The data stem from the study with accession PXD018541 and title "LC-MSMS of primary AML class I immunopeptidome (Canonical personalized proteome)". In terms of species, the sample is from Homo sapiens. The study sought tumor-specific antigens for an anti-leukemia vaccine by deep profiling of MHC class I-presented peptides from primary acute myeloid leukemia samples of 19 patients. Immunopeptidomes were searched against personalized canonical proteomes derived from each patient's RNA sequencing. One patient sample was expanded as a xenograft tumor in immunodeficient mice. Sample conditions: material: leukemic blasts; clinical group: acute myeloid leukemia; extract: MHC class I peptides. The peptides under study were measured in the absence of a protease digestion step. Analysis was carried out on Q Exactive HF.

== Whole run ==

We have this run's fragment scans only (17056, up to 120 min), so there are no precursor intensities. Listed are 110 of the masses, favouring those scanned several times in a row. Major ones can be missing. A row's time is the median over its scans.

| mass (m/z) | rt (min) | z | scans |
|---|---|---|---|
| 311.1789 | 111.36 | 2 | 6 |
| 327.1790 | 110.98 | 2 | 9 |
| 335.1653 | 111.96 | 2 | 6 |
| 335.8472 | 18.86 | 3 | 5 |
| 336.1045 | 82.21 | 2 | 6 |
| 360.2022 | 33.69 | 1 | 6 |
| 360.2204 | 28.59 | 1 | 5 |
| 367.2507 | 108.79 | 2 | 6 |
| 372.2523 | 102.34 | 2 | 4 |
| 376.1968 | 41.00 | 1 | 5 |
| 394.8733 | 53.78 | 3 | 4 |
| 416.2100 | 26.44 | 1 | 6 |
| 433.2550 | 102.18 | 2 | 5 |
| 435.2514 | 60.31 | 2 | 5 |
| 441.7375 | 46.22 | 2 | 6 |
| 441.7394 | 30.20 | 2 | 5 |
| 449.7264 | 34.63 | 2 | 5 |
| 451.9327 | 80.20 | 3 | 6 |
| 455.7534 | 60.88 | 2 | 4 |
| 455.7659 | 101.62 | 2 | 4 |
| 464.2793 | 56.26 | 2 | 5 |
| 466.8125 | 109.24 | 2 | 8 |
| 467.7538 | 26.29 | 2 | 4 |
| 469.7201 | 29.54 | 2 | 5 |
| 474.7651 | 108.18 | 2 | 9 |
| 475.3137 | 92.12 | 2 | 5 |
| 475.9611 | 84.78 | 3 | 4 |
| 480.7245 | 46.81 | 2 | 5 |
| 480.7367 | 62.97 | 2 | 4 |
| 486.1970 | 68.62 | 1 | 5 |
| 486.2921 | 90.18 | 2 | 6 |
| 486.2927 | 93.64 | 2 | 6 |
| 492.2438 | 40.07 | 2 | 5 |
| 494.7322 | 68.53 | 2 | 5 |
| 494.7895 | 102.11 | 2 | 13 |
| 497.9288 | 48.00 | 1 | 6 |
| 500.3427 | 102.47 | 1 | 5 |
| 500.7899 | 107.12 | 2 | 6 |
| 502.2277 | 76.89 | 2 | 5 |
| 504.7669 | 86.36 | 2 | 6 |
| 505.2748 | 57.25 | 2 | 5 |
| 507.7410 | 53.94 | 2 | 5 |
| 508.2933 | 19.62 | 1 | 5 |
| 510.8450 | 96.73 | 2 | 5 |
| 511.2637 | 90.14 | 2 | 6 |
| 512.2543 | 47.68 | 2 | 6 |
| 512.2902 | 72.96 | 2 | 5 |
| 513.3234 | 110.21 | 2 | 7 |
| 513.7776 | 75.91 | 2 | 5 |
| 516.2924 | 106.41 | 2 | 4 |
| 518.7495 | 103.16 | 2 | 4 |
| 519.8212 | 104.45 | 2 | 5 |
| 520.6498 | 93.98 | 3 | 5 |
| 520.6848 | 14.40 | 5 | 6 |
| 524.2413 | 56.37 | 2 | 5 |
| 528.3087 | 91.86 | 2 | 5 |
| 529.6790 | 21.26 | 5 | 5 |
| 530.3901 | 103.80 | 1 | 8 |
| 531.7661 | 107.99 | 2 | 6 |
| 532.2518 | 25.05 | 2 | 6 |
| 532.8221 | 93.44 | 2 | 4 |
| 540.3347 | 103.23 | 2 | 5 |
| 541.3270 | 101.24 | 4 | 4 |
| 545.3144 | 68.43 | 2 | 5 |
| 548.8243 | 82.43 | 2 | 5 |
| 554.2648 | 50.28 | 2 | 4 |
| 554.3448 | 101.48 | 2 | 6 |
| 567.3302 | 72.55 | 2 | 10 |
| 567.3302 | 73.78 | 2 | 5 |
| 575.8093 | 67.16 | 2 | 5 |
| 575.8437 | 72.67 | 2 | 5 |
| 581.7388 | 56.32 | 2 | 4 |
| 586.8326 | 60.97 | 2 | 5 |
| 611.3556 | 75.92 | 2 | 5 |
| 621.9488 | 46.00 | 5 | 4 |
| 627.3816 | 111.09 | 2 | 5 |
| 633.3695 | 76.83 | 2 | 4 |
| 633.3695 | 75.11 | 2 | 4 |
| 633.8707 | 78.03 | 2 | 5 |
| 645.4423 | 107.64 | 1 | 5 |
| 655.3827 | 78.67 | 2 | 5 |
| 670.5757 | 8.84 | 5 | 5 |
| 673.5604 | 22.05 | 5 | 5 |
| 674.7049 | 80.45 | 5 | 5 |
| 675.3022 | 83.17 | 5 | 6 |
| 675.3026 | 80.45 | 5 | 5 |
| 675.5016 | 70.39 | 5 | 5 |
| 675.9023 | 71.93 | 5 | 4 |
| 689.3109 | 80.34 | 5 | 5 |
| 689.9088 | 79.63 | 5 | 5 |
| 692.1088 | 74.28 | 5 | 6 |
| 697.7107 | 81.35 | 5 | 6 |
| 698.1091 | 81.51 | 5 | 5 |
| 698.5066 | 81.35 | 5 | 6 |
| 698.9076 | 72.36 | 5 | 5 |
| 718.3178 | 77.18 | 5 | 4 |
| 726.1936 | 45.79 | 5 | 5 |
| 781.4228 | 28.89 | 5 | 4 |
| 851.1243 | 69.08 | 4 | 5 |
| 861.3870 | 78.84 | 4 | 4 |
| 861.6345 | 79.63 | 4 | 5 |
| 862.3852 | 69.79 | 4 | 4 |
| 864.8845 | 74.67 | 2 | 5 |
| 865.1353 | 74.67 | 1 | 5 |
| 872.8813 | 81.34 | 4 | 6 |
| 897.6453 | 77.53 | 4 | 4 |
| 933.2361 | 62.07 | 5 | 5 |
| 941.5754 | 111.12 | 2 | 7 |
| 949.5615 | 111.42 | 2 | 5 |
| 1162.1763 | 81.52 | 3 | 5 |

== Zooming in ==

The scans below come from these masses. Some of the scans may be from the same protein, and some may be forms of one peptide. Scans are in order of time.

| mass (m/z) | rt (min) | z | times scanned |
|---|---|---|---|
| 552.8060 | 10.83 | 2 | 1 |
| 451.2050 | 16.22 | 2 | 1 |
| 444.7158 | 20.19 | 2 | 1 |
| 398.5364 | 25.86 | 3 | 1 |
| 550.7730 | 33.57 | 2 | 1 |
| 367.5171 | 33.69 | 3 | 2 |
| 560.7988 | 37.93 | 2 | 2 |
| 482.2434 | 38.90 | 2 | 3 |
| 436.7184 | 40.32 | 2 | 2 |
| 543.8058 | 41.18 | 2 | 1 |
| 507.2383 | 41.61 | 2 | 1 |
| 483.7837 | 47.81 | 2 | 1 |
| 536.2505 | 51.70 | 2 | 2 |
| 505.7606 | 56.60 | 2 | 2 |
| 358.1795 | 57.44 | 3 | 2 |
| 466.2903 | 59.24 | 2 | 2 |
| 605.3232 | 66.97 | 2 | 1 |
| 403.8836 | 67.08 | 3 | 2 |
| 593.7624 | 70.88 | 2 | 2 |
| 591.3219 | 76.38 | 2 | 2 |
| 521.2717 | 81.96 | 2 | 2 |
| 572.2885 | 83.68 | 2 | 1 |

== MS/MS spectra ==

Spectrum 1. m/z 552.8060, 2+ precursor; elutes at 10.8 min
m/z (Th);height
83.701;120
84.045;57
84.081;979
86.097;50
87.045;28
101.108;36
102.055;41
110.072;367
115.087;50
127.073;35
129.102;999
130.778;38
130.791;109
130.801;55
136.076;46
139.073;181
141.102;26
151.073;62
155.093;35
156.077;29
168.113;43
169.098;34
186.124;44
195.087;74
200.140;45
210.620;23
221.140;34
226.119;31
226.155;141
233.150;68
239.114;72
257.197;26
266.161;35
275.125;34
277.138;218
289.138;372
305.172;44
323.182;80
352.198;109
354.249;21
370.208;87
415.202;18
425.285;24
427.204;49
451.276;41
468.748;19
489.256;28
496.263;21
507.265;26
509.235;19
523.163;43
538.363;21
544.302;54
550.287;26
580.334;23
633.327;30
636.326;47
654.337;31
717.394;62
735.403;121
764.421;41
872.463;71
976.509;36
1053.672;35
Annotated peaks: imm. K-NH3 (84.08) | imm. L/I (86.10) | a_1 (101.11) | imm. H (110.07) | b_2-H2O (168.11) | b_2-NH3 (169.10) | b_2 (186.12) | y_2 (233.15) | b_3-H2O (305.17) | b_3 (323.18) | y_3-H2O (352.20) | y_3 (370.21) | b_4 (451.28) | y_4-H2O (489.26) | y_4 (507.27) | internal-HKFH (550.29) | b_5-H2O (580.33) | y_5-H2O (636.33) | y_5 (654.34) | b_6-H2O (717.39) | b_6 (735.40) | y_6-H2O (764.42) | b_7 (872.46) | y_8 (976.51)
Proposed peptide: KGHKFHHTI
Confidence in the match: near certain, 99%
From: Large ribosomal subunit protein eL15 (RPL15, P61313)

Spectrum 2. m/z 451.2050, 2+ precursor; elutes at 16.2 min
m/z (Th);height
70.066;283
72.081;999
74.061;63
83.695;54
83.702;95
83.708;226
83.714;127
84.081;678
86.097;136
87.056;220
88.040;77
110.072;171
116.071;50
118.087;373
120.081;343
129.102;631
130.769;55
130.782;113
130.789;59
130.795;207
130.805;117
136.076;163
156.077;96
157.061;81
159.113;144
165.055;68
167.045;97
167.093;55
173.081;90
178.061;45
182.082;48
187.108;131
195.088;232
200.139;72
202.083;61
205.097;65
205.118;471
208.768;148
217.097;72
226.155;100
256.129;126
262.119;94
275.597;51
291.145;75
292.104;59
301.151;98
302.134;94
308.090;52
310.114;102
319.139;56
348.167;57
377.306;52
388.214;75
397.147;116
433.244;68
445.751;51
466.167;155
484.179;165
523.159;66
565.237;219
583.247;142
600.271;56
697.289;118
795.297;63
Annotated peaks: imm. V (72.08) | imm. N (87.06) | imm. D (88.04) | imm. H (110.07) | y_1 (118.09) | a_2 (167.09) | y_2-H2O (187.11) | b_2 (195.09) | y_2 (205.12) | b_3-H2O (292.10) | y_3-H2O (301.15) | y_3-NH3 (302.13) | b_3 (310.11) | b_4 (397.15) | b_5-H2O (466.17) | b_5 (484.18) | b_6-H2O (565.24) | b_6 (583.25) | b_7 (697.29)
Proposed peptide: GHDSSVNSV
Confidence in the match: near certain, 99%
From: Protein SEC13 homolog (SEC13, P55735)

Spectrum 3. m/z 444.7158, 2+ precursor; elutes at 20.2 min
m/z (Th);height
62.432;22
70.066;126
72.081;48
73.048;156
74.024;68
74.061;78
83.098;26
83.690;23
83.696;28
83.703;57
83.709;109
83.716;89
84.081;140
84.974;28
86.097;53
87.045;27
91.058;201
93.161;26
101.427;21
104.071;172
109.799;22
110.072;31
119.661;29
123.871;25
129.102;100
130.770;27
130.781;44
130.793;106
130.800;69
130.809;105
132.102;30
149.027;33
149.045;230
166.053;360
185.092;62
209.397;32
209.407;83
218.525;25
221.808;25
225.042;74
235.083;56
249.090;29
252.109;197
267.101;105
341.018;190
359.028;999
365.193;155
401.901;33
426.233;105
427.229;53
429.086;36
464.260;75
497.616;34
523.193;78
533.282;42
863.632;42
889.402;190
Annotated peaks: imm. V (72.08) | imm. T (74.06) | imm. L/I (86.10) | imm. H (110.07) | y_1 (166.05) | b_2-NH3 (235.08) | y_2-H2O (249.09) | b_2 (252.11) | y_2 (267.10) | b_3 (365.19) | b_4 (464.26) | b_5-H2O (533.28)
Proposed peptide: NHLVSATM(+15.99)
Confidence in the match: near certain, 99%
From: Tubulin beta chain (TUBB, P07437) (or a close relative)

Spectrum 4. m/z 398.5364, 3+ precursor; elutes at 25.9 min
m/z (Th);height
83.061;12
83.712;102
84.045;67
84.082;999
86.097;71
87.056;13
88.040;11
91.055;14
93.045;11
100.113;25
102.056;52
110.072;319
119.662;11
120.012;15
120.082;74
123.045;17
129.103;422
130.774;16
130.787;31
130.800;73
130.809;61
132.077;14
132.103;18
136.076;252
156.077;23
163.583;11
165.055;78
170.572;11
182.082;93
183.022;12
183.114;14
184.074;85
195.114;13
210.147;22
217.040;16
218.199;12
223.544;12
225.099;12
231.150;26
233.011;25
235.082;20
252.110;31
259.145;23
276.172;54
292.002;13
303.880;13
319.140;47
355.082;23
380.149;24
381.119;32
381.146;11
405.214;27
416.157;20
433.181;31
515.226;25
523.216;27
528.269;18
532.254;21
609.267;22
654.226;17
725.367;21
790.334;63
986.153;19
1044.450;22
Annotated peaks: imm. E-H2O (84.05) | imm. K-NH3 (84.08) | imm. N (87.06) | imm. E (102.06) | imm. H (110.07) | imm. F (120.08) | imm. Y (136.08) | y_1 (182.08) | b_2-NH3 (259.15) | b_2 (276.17) | y_2 (319.14) | internal-FKE (405.21) | y_3-NH3 (416.16) | y_3 (433.18) | y_4-NH3 (515.23) | y_4 (532.25) | y_6 (790.33)
Proposed peptide: KFKEEVNHY
Confidence in the match: near certain, 99%
From: DNA-directed RNA polymerase I subunit RPA1 (POLR1A, O95602)

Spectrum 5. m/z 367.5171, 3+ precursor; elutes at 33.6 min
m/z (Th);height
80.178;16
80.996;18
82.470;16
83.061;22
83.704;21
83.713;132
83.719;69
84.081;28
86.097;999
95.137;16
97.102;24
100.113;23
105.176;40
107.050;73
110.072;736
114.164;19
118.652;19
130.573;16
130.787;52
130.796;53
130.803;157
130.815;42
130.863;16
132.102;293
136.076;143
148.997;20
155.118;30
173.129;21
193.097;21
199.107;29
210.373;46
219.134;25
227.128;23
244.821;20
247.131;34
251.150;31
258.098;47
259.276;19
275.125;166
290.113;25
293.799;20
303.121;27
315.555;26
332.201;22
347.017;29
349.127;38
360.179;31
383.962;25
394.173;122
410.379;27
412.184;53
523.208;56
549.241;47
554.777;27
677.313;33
Annotated peaks: imm. L/I (86.10) | imm. H (110.07) | y_1 (132.10) | imm. Y (136.08) | y_2 (219.13) | a_2 (247.13) | internal-HL (251.15) | b_2 (275.13) | b_6(2+) (360.18) | b_3-H2O (394.17) | b_3 (412.18) | b_4 (549.24)
Proposed peptide: HHHHLGYSL
Confidence in the match: near certain, 99%
From: Zinc finger protein 609 (ZNF609, O15014)

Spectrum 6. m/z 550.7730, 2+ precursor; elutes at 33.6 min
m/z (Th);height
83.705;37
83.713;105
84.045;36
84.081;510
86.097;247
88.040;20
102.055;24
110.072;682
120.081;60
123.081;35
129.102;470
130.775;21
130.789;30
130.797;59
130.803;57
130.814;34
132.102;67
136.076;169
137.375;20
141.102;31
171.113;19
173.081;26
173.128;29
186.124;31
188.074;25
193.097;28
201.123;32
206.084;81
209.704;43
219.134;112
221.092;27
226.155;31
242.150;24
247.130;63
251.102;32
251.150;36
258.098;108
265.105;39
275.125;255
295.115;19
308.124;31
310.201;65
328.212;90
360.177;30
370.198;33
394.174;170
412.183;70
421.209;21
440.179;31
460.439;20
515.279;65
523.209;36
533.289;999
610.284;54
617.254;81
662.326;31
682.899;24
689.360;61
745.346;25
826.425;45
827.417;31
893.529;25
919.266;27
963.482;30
Same neutral mass as scan 5, in a different charge state and at about the same time. Shared peaks include scan 5's b_2, b_3, b_6(2+), y_1 and y_2.
Annotated peaks: imm. L/I (86.10) | imm. H (110.07) | y_1 (132.10) | imm. Y (136.08) | y_2-H2O (201.12) | y_2 (219.13) | a_2 (247.13) | b_2 (275.13) | internal-GYS (308.12) | b_6(2+) (360.18) | b_3-H2O (394.17) | b_3 (412.18) | y_4-H2O (421.21) | b_5 (662.33) | y_6 (689.36) | y_7 (826.43) | y_8 (963.48)
Proposed peptide: HHHHLGYSL
Confidence in the match: near certain, 99%
From: Zinc finger protein 609 (ZNF609, O15014)

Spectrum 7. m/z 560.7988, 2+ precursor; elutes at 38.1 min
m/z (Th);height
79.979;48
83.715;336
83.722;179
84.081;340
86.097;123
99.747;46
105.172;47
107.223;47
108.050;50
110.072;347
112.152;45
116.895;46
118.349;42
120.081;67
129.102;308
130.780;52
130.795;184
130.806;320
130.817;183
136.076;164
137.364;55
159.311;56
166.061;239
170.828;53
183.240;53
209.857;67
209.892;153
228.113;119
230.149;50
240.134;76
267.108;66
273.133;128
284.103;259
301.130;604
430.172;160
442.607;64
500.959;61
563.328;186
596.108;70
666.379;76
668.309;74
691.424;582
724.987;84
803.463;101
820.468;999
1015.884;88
Annotated peaks: imm. K-NH3 (84.08) | imm. L/I (86.10) | imm. H (110.07) | imm. F (120.08) | imm. Y (136.08) | internal-HE (267.11) | a_2 (273.13) | b_2 (301.13) | b_3 (430.17) | y_5 (563.33) | y_6 (691.42) | y_7 (820.47)
Proposed peptide: YHEKGRAFL
Confidence in the match: very likely, 90%
From: NEDD8 ultimate buster 1 (NUB1, Q9Y5A7)

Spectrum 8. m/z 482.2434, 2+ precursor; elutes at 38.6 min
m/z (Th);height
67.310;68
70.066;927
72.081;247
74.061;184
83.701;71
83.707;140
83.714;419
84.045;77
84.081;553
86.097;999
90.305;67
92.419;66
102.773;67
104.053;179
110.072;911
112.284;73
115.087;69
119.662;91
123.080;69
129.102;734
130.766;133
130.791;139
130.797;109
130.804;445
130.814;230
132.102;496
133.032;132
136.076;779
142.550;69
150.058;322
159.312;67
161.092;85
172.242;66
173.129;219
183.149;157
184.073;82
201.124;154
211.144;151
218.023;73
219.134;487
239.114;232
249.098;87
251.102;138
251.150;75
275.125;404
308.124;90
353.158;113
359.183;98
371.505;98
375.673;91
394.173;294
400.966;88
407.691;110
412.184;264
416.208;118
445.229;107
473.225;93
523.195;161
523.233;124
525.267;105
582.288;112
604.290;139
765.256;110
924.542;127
Compared with scan 5, this peptide measures about 137.06 Da lighter. The peaks in common include scan 5's b_2, b_3, y_1 and y_2.
Annotated peaks: imm. L/I (86.10) | imm. H (110.07) | y_1 (132.10) | imm. Y (136.08) | y_2-H2O (201.12) | y_2 (219.13) | b_2 (275.13) | internal-GYS (308.12) | b_3-H2O (394.17) | b_7-H2O(2+) (407.69) | b_3 (412.18) | internal-HHLG (445.23) | b_4 (525.27) | b_5 (582.29)
Proposed peptide: HHHLGYSL
Confidence in the match: near certain, 99%
From: Zinc finger protein 609 (ZNF609, O15014)

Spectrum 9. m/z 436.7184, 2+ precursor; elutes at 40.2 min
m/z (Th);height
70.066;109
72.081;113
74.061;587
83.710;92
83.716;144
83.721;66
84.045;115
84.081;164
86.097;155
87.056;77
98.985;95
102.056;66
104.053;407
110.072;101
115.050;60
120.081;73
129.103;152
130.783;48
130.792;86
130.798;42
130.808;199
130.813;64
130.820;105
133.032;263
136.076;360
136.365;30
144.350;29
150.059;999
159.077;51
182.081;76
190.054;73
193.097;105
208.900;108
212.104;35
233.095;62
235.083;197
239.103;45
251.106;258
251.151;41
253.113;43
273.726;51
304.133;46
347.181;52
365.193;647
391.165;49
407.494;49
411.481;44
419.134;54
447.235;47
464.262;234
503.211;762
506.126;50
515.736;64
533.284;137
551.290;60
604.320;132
Compared with scan 3, the neutral mass is about 15.99 Da lighter. Recurring here: that scan's b_3 and b_4. Shifted by that mass: scan 3's y_1 to 150.06, y_2 to 251.11.
Annotated peaks: imm. V (72.08) | imm. T (74.06) | imm. L/I (86.10) | a_1 (87.06) | imm. M (104.05) | imm. H (110.07) | y_1 (150.06) | internal-SA (159.08) | y_2-H2O (233.10) | b_2-NH3 (235.08) | y_2 (251.11) | internal-HL (251.15) | y_3-H2O (304.13) | b_3-H2O (347.18) | b_3 (365.19) | y_4-H2O (391.17) | b_4-NH3 (447.24) | b_4 (464.26) | b_5-H2O (533.28) | b_5 (551.29) | b_6-H2O (604.32)
Proposed peptide: NHLVSATM
Confidence in the match: near certain, 99%
From: Tubulin beta chain (TUBB, P07437) (or a close relative)

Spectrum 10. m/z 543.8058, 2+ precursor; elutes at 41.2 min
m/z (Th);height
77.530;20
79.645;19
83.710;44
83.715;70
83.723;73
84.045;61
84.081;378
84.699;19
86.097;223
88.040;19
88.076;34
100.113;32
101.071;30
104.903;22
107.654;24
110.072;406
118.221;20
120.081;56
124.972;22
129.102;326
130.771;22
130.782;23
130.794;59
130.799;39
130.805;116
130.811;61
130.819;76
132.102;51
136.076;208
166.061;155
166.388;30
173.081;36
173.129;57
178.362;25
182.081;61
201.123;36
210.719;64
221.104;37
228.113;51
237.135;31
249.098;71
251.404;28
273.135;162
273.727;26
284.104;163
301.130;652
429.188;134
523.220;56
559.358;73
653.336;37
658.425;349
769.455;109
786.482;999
Annotated peaks: imm. Q-NH3 (84.05) | imm. L/I (86.10) | imm. Q (101.07) | imm. H (110.07) | y_1 (132.10) | imm. Y (136.08) | internal-VT-CO (173.13) | internal-VT (201.12) | a_2 (273.14) | b_2 (301.13) | b_3 (429.19) | y_5 (559.36) | y_6 (658.43) | y_7-NH3 (769.46) | y_7 (786.48)
Proposed peptide: YHQVTRAVL
Confidence in the match: near certain, 98%
From: TAF6-like RNA polymerase II p300/CBP-associated factor-associated factor 65 kDa subunit 6L (TAF6L, Q9Y6J9)

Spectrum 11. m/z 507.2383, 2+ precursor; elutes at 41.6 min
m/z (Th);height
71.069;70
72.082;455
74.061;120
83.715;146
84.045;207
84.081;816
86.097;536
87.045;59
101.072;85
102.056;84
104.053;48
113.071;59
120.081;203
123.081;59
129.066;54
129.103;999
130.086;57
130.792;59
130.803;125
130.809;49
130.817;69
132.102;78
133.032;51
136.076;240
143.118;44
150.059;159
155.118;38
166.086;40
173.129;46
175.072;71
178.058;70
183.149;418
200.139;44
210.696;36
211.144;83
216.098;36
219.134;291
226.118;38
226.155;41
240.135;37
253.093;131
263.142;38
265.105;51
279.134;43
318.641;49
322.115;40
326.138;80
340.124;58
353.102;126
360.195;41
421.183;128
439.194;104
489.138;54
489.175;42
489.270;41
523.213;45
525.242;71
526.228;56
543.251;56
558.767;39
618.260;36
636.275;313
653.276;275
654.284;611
Annotated peaks: imm. V (72.08) | imm. Q-NH3 (84.05) | imm. L/I (86.10) | imm. Q (101.07) | imm. M (104.05) | y_1 (150.06) | b_2 (253.09) | y_2 (263.14) | b_6-H2O(2+) (318.64) | b_3-H2O (322.12) | b_3 (340.12) | y_3 (360.20) | b_4-H2O (421.18) | b_4 (439.19) | b_5 (526.23) | b_6-H2O (636.28) | b_6 (654.28)
Proposed peptide: DHSVSQPIM
Confidence in the match: near certain, 99%
From: Pumilio homolog 1 (PUM1, Q14671)

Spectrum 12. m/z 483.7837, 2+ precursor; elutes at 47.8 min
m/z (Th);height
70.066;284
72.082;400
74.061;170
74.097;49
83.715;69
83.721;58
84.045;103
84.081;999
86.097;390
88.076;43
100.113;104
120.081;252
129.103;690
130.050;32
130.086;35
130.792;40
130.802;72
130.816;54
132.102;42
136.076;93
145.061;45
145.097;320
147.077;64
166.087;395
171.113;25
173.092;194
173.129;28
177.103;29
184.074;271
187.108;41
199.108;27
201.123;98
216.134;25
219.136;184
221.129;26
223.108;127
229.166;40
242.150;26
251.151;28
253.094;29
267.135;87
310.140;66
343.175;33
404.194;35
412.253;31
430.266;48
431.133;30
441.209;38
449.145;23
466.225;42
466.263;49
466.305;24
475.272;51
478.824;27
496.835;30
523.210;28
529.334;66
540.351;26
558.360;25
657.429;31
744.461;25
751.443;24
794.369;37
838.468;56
Annotated peaks: imm. V (72.08) | imm. T (74.06) | imm. K-NH3 (84.08) | imm. L/I (86.10) | imm. F (120.08) | y_1 (166.09) | b_2-NH3 (199.11) | b_2 (216.13) | y_2 (223.11) | y_3 (310.14) | internal-STKL (430.27) | p-NH3(2+) (475.27) | b_5-H2O (540.35) | b_5 (558.36) | b_6 (657.43) | b_7 (744.46) | y_8 (838.47)
Proposed peptide: KSTKLVSGF
Confidence in the match: near certain, 99%
From: Zinc finger protein 671 (ZNF671, Q8TAW3)

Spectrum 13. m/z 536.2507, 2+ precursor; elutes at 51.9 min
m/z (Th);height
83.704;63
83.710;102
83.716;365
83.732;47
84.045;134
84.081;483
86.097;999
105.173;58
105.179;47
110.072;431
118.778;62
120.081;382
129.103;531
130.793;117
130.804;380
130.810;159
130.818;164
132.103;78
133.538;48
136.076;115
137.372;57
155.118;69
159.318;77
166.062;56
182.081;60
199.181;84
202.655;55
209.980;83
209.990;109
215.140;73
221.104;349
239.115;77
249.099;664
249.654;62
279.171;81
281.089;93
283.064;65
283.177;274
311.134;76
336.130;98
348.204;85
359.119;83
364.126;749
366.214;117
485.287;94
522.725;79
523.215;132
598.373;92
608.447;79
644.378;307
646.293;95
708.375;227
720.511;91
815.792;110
Annotated peaks: a_1 (84.05) | imm. K-NH3 (84.08) | imm. L/I (86.10) | imm. H (110.07) | imm. F (120.08) | y_1 (132.10) | a_2 (221.10) | b_2 (249.10) | y_2 (279.17) | internal-PGK (283.18) | a_3 (336.13) | b_3 (364.13) | y_6-CH4SO (644.38) | b_6 (646.29) | y_6 (708.38)
Proposed peptide: (-17.03)-QHDPGKM(+15.99)FI
Confidence in the match: near certain, 99%
From: RNA-binding protein Musashi homolog 2 (MSI2, Q96DH6)

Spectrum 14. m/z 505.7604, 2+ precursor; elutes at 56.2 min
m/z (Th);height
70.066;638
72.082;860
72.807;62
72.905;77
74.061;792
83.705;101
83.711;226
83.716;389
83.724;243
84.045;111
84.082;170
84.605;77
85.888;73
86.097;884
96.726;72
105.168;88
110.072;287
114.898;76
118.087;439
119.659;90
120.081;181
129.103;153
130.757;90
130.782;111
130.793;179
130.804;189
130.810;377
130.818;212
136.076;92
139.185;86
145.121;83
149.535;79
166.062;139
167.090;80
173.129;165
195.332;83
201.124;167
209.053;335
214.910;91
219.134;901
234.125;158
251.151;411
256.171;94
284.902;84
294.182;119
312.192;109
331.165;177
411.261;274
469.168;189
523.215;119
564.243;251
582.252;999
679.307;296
Annotated peaks: imm. P (70.07) | imm. V (72.08) | imm. T (74.06) | imm. E-H2O (84.05) | imm. L/I (86.10) | imm. H (110.07) | y_1 (118.09) | y_2-H2O (201.12) | y_2 (219.13) | b_2 (251.15) | internal-PLT-H2O (294.18) | internal-PLT (312.19) | y_4-H2O (411.26) | internal-HSED (469.17) | b_5-H2O (564.24) | b_5 (582.25) | b_6 (679.31)
Proposed peptide: IHSEDPLTV
Confidence in the match: near certain, 99%
From: Cordon-bleu protein-like 1 (COBLL1, Q53SF7)

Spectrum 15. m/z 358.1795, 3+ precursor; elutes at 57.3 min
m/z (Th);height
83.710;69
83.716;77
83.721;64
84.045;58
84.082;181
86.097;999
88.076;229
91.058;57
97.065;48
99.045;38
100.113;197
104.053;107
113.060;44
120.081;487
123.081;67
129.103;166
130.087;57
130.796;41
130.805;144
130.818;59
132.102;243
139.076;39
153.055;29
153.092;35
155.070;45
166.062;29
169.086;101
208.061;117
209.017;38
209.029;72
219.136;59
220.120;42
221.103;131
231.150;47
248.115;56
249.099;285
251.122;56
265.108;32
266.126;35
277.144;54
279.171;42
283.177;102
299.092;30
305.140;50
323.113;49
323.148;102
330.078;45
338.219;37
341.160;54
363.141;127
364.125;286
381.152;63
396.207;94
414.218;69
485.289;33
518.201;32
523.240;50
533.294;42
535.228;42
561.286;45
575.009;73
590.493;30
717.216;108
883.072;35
Annotated peaks: imm. Q-NH3 (84.05) | imm. K-NH3 (84.08) | imm. L/I (86.10) | imm. M (104.05) | imm. F (120.08) | y_1 (132.10) | b_2-H2O (248.12) | b_2-NH3 (249.10) | b_2 (266.13) | y_2 (279.17) | internal-PGK (283.18) | b_3-H2O (363.14) | b_3-NH3 (364.13) | b_3 (381.15) | internal-PGKM (414.22) | b_5-NH3 (518.20) | b_5 (535.23) | internal-PGKMF (561.29)
Proposed peptide: QHDPGKMFI
Confidence in the match: near certain, 99%
From: RNA-binding protein Musashi homolog 2 (MSI2, Q96DH6)

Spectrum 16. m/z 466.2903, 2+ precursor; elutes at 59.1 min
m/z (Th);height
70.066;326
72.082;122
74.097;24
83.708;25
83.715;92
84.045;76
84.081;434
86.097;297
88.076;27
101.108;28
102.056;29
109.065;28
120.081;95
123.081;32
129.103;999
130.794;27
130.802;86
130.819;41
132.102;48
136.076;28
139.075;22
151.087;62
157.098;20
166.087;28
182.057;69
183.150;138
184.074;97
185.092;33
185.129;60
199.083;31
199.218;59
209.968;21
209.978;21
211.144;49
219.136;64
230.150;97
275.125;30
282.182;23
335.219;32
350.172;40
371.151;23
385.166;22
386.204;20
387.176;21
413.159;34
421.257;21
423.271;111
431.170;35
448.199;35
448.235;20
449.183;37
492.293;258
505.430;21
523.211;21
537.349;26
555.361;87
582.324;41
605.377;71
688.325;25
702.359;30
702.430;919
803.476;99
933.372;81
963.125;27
Annotated peaks: imm. P (70.07) | imm. V (72.08) | imm. K-NH3 (84.08) | imm. L/I (86.10) | a_1 (101.11) | imm. F (120.08) | y_1 (166.09) | b_2 (230.15) | internal-PIA (282.18) | y_3 (421.26) | y_4 (492.29) | internal-PIAVR (537.35) | y_5 (605.38) | y_6 (702.43) | y_7 (803.48)
Proposed peptide: KTPIAVRF
Confidence in the match: near certain, 99%
From: Catalase (CAT, P04040)

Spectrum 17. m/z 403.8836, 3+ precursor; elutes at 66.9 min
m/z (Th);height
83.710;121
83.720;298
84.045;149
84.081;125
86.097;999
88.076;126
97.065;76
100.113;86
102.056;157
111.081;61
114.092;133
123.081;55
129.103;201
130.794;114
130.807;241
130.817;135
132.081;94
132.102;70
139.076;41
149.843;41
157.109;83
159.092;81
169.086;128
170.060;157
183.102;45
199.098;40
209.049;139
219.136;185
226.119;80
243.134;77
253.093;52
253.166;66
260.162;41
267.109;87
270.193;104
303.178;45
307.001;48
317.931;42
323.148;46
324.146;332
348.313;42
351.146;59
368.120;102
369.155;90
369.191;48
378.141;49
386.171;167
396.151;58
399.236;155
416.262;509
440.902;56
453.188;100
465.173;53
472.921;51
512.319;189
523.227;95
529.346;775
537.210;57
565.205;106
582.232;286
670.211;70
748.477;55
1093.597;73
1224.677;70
Annotated peaks: imm. E-H2O (84.05) | imm. L/I (86.10) | imm. E (102.06) | y_1-H2O (114.09) | y_1 (132.10) | imm. W (159.09) | y_2-NH3 (243.13) | y_2 (260.16) | internal-HE (267.11) | internal-LR (270.19) | b_2 (324.15) | internal-HEE-H2O (378.14) | internal-HEE (396.15) | y_3-NH3 (399.24) | y_3 (416.26) | b_3 (453.19) | y_4-NH3 (512.32) | y_4 (529.35) | b_4 (582.23)
Proposed peptide: WHEEVLRQL
Confidence in the match: near certain, 99%
From: Transformation/transcription domain-associated protein (TRRAP, Q9Y4A5)

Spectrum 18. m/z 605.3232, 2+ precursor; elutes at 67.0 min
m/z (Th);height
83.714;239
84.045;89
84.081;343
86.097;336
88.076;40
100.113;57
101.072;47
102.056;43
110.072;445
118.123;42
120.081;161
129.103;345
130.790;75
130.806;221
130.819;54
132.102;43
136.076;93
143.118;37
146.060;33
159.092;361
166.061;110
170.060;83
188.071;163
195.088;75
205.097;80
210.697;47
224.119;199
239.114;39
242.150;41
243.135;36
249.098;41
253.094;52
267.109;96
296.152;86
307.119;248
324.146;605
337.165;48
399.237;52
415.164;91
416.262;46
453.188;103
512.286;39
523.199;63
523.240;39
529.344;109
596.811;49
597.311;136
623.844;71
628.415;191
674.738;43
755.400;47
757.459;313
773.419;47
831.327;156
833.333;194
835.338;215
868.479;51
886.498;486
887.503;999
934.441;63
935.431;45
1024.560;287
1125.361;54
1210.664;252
The same neutral mass as scan 17, in a different charge state and at about the same time. Shared peaks include scan 17's b_2, b_3, y_1, y_3 and y_4.
Annotated peaks: imm. E-H2O (84.05) | imm. L/I (86.10) | imm. Q (101.07) | imm. E (102.06) | imm. H (110.07) | y_1 (132.10) | imm. W (159.09) | y_2-H2O (242.15) | y_2-NH3 (243.14) | a_2 (296.15) | b_2 (324.15) | y_3-NH3 (399.24) | y_3 (416.26) | b_3 (453.19) | y_8(2+) (512.29) | y_4 (529.34) | p-NH3(2+) (596.81) | y_5 (628.42) | y_6 (757.46) | y_7 (886.50)
Proposed peptide: WHEEVLRQL
Confidence in the match: near certain, 99%
From: Transformation/transcription domain-associated protein (TRRAP, Q9Y4A5)

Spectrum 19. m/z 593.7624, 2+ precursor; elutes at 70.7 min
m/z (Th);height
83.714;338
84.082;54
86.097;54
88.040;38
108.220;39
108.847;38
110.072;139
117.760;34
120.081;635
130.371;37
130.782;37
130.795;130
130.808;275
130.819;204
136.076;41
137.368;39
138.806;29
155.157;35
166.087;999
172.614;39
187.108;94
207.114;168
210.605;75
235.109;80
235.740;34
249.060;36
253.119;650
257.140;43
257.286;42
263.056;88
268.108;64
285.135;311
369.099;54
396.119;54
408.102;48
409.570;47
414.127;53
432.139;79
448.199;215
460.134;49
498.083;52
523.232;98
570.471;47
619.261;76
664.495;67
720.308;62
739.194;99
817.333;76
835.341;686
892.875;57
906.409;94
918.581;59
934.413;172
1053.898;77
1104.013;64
Annotated peaks: imm. D (88.04) | imm. H (110.07) | imm. F (120.08) | imm. Y (136.08) | y_1 (166.09) | internal-VS (187.11) | y_2-H2O (235.11) | y_2 (253.12) | a_2 (257.14) | b_2 (285.14) | b_3 (448.20) | b_5 (619.26) | b_6 (720.31) | b_7-H2O (817.33) | b_7 (835.34) | a_8 (906.41) | b_8 (934.41)
Proposed peptide: FHYNGTDVSF
Confidence in the match: near certain, 99%
From: RNA-binding E3 ubiquitin-protein ligase MEX3C (MEX3C, Q5U5Q3)

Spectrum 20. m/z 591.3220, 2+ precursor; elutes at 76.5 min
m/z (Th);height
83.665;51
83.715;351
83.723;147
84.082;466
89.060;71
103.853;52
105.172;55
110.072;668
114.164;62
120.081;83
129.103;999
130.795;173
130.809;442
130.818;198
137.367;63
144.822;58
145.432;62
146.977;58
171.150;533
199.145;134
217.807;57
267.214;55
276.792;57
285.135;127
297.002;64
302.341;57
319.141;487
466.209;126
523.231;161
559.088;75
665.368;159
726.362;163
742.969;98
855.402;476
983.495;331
Annotated peaks: imm. K-NH3 (84.08) | imm. H (110.07) | imm. F (120.08) | a_2 (171.15) | b_2 (199.15) | internal-FH (285.14) | y_2 (319.14) | y_3 (466.21) | y_5 (726.36) | y_6 (855.40) | y_7 (983.50)
Proposed peptide: VVKEIFFHY
Confidence in the match: near certain, 99%
From: Cold shock domain-containing protein E1 (CSDE1, O75534)

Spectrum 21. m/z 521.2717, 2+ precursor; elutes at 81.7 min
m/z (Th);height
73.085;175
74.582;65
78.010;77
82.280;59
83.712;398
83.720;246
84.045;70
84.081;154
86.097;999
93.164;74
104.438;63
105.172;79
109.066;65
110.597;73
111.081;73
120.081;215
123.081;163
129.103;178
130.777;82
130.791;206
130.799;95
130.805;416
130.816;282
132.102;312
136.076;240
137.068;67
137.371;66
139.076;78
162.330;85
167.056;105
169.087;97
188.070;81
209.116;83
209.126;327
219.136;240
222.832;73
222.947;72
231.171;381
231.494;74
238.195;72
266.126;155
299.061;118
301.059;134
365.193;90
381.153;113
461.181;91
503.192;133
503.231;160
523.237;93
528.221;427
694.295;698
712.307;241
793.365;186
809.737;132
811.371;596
Annotated peaks: imm. Q-NH3 (84.05) | imm. L/I (86.10) | imm. F (120.08) | y_1 (132.10) | y_2 (231.17) | b_2 (266.13) | b_3 (381.15) | b_4 (528.22) | b_6-H2O (694.30) | b_6 (712.31) | b_7-H2O (793.37) | b_7 (811.37)
Proposed peptide: HQDFPSVVL
Confidence in the match: near certain, 99%
From: Cytosol aminopeptidase (LAP3, P28838)

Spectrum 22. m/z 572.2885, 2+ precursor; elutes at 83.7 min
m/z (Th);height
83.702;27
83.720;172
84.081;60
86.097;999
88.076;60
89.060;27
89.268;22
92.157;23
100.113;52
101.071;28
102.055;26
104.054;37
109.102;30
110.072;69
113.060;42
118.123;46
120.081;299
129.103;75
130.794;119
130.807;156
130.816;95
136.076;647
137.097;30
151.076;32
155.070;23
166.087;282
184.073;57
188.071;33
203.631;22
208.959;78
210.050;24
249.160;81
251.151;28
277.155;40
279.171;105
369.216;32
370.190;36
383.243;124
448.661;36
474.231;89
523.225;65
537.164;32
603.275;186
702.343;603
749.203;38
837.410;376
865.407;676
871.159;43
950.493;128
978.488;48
Annotated peaks: imm. L/I (86.10) | imm. E (102.06) | imm. F (120.08) | imm. Y (136.08) | y_1 (166.09) | internal-YL-CO (249.16) | internal-YL (277.16) | y_2 (279.17) | b_4 (474.23) | b_5 (603.28) | b_6 (702.34) | a_7 (837.41) | b_7 (865.41) | a_8 (950.49) | b_8 (978.49)
Proposed peptide: RTTDEVYLF
Confidence in the match: near certain, 99%
From: Spermatogenesis-associated protein 13 (SPATA13, Q96N96)

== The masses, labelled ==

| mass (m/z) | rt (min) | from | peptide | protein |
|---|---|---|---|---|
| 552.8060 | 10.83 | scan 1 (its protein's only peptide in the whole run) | KGHKFHHTI | RPL15 (rests on one peptide) |
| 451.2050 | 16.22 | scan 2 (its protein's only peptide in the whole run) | GHDSSVNSV | SEC13 (rests on one peptide) |
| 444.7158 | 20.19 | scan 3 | NHLVSATM(+15.99) | TUBB (or a close relative) |
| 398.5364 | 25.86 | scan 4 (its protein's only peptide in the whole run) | KFKEEVNHY | POLR1A (rests on one peptide) |
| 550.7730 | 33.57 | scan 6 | HHHHLGYSL | ZNF609 |
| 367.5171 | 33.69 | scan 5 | HHHHLGYSL | ZNF609 |
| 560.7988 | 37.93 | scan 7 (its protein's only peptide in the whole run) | YHEKGRAFL | NUB1 (rests on one peptide) |
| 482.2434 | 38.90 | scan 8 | HHHLGYSL | ZNF609 |
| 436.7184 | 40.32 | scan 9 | NHLVSATM | TUBB (or a close relative) |
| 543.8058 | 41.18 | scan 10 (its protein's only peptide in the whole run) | YHQVTRAVL | TAF6L (rests on one peptide) |
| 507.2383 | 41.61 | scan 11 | DHSVSQPIM | PUM1 |
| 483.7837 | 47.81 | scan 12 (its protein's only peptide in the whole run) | KSTKLVSGF | ZNF671 (rests on one peptide) |
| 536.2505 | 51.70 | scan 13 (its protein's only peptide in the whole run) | (-17.03)-QHDPGKM(+15.99)FI | MSI2 (rests on one peptide) |
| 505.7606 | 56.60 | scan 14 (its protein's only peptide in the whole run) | IHSEDPLTV | COBLL1 (rests on one peptide) |
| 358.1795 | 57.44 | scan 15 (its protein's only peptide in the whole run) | QHDPGKMFI | MSI2 (rests on one peptide) |
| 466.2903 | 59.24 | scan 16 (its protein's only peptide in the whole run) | KTPIAVRF | CAT (rests on one peptide) |
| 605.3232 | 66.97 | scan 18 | WHEEVLRQL | TRRAP |
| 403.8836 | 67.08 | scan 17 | WHEEVLRQL | TRRAP |
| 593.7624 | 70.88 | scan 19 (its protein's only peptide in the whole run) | FHYNGTDVSF | MEX3C (rests on one peptide) |
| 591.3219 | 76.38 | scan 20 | VVKEIFFHY | CSDE1 |
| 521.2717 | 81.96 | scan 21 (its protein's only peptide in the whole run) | HQDFPSVVL | LAP3 (rests on one peptide) |
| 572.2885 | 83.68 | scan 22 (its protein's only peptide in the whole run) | RTTDEVYLF | SPATA13 (rests on one peptide) |

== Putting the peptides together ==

- Scans 5, 6 and 8: 2 peptides of Zinc finger protein 609 (ZNF609, O15014). These scans cover residues 1368-1376 of its 1411 residues.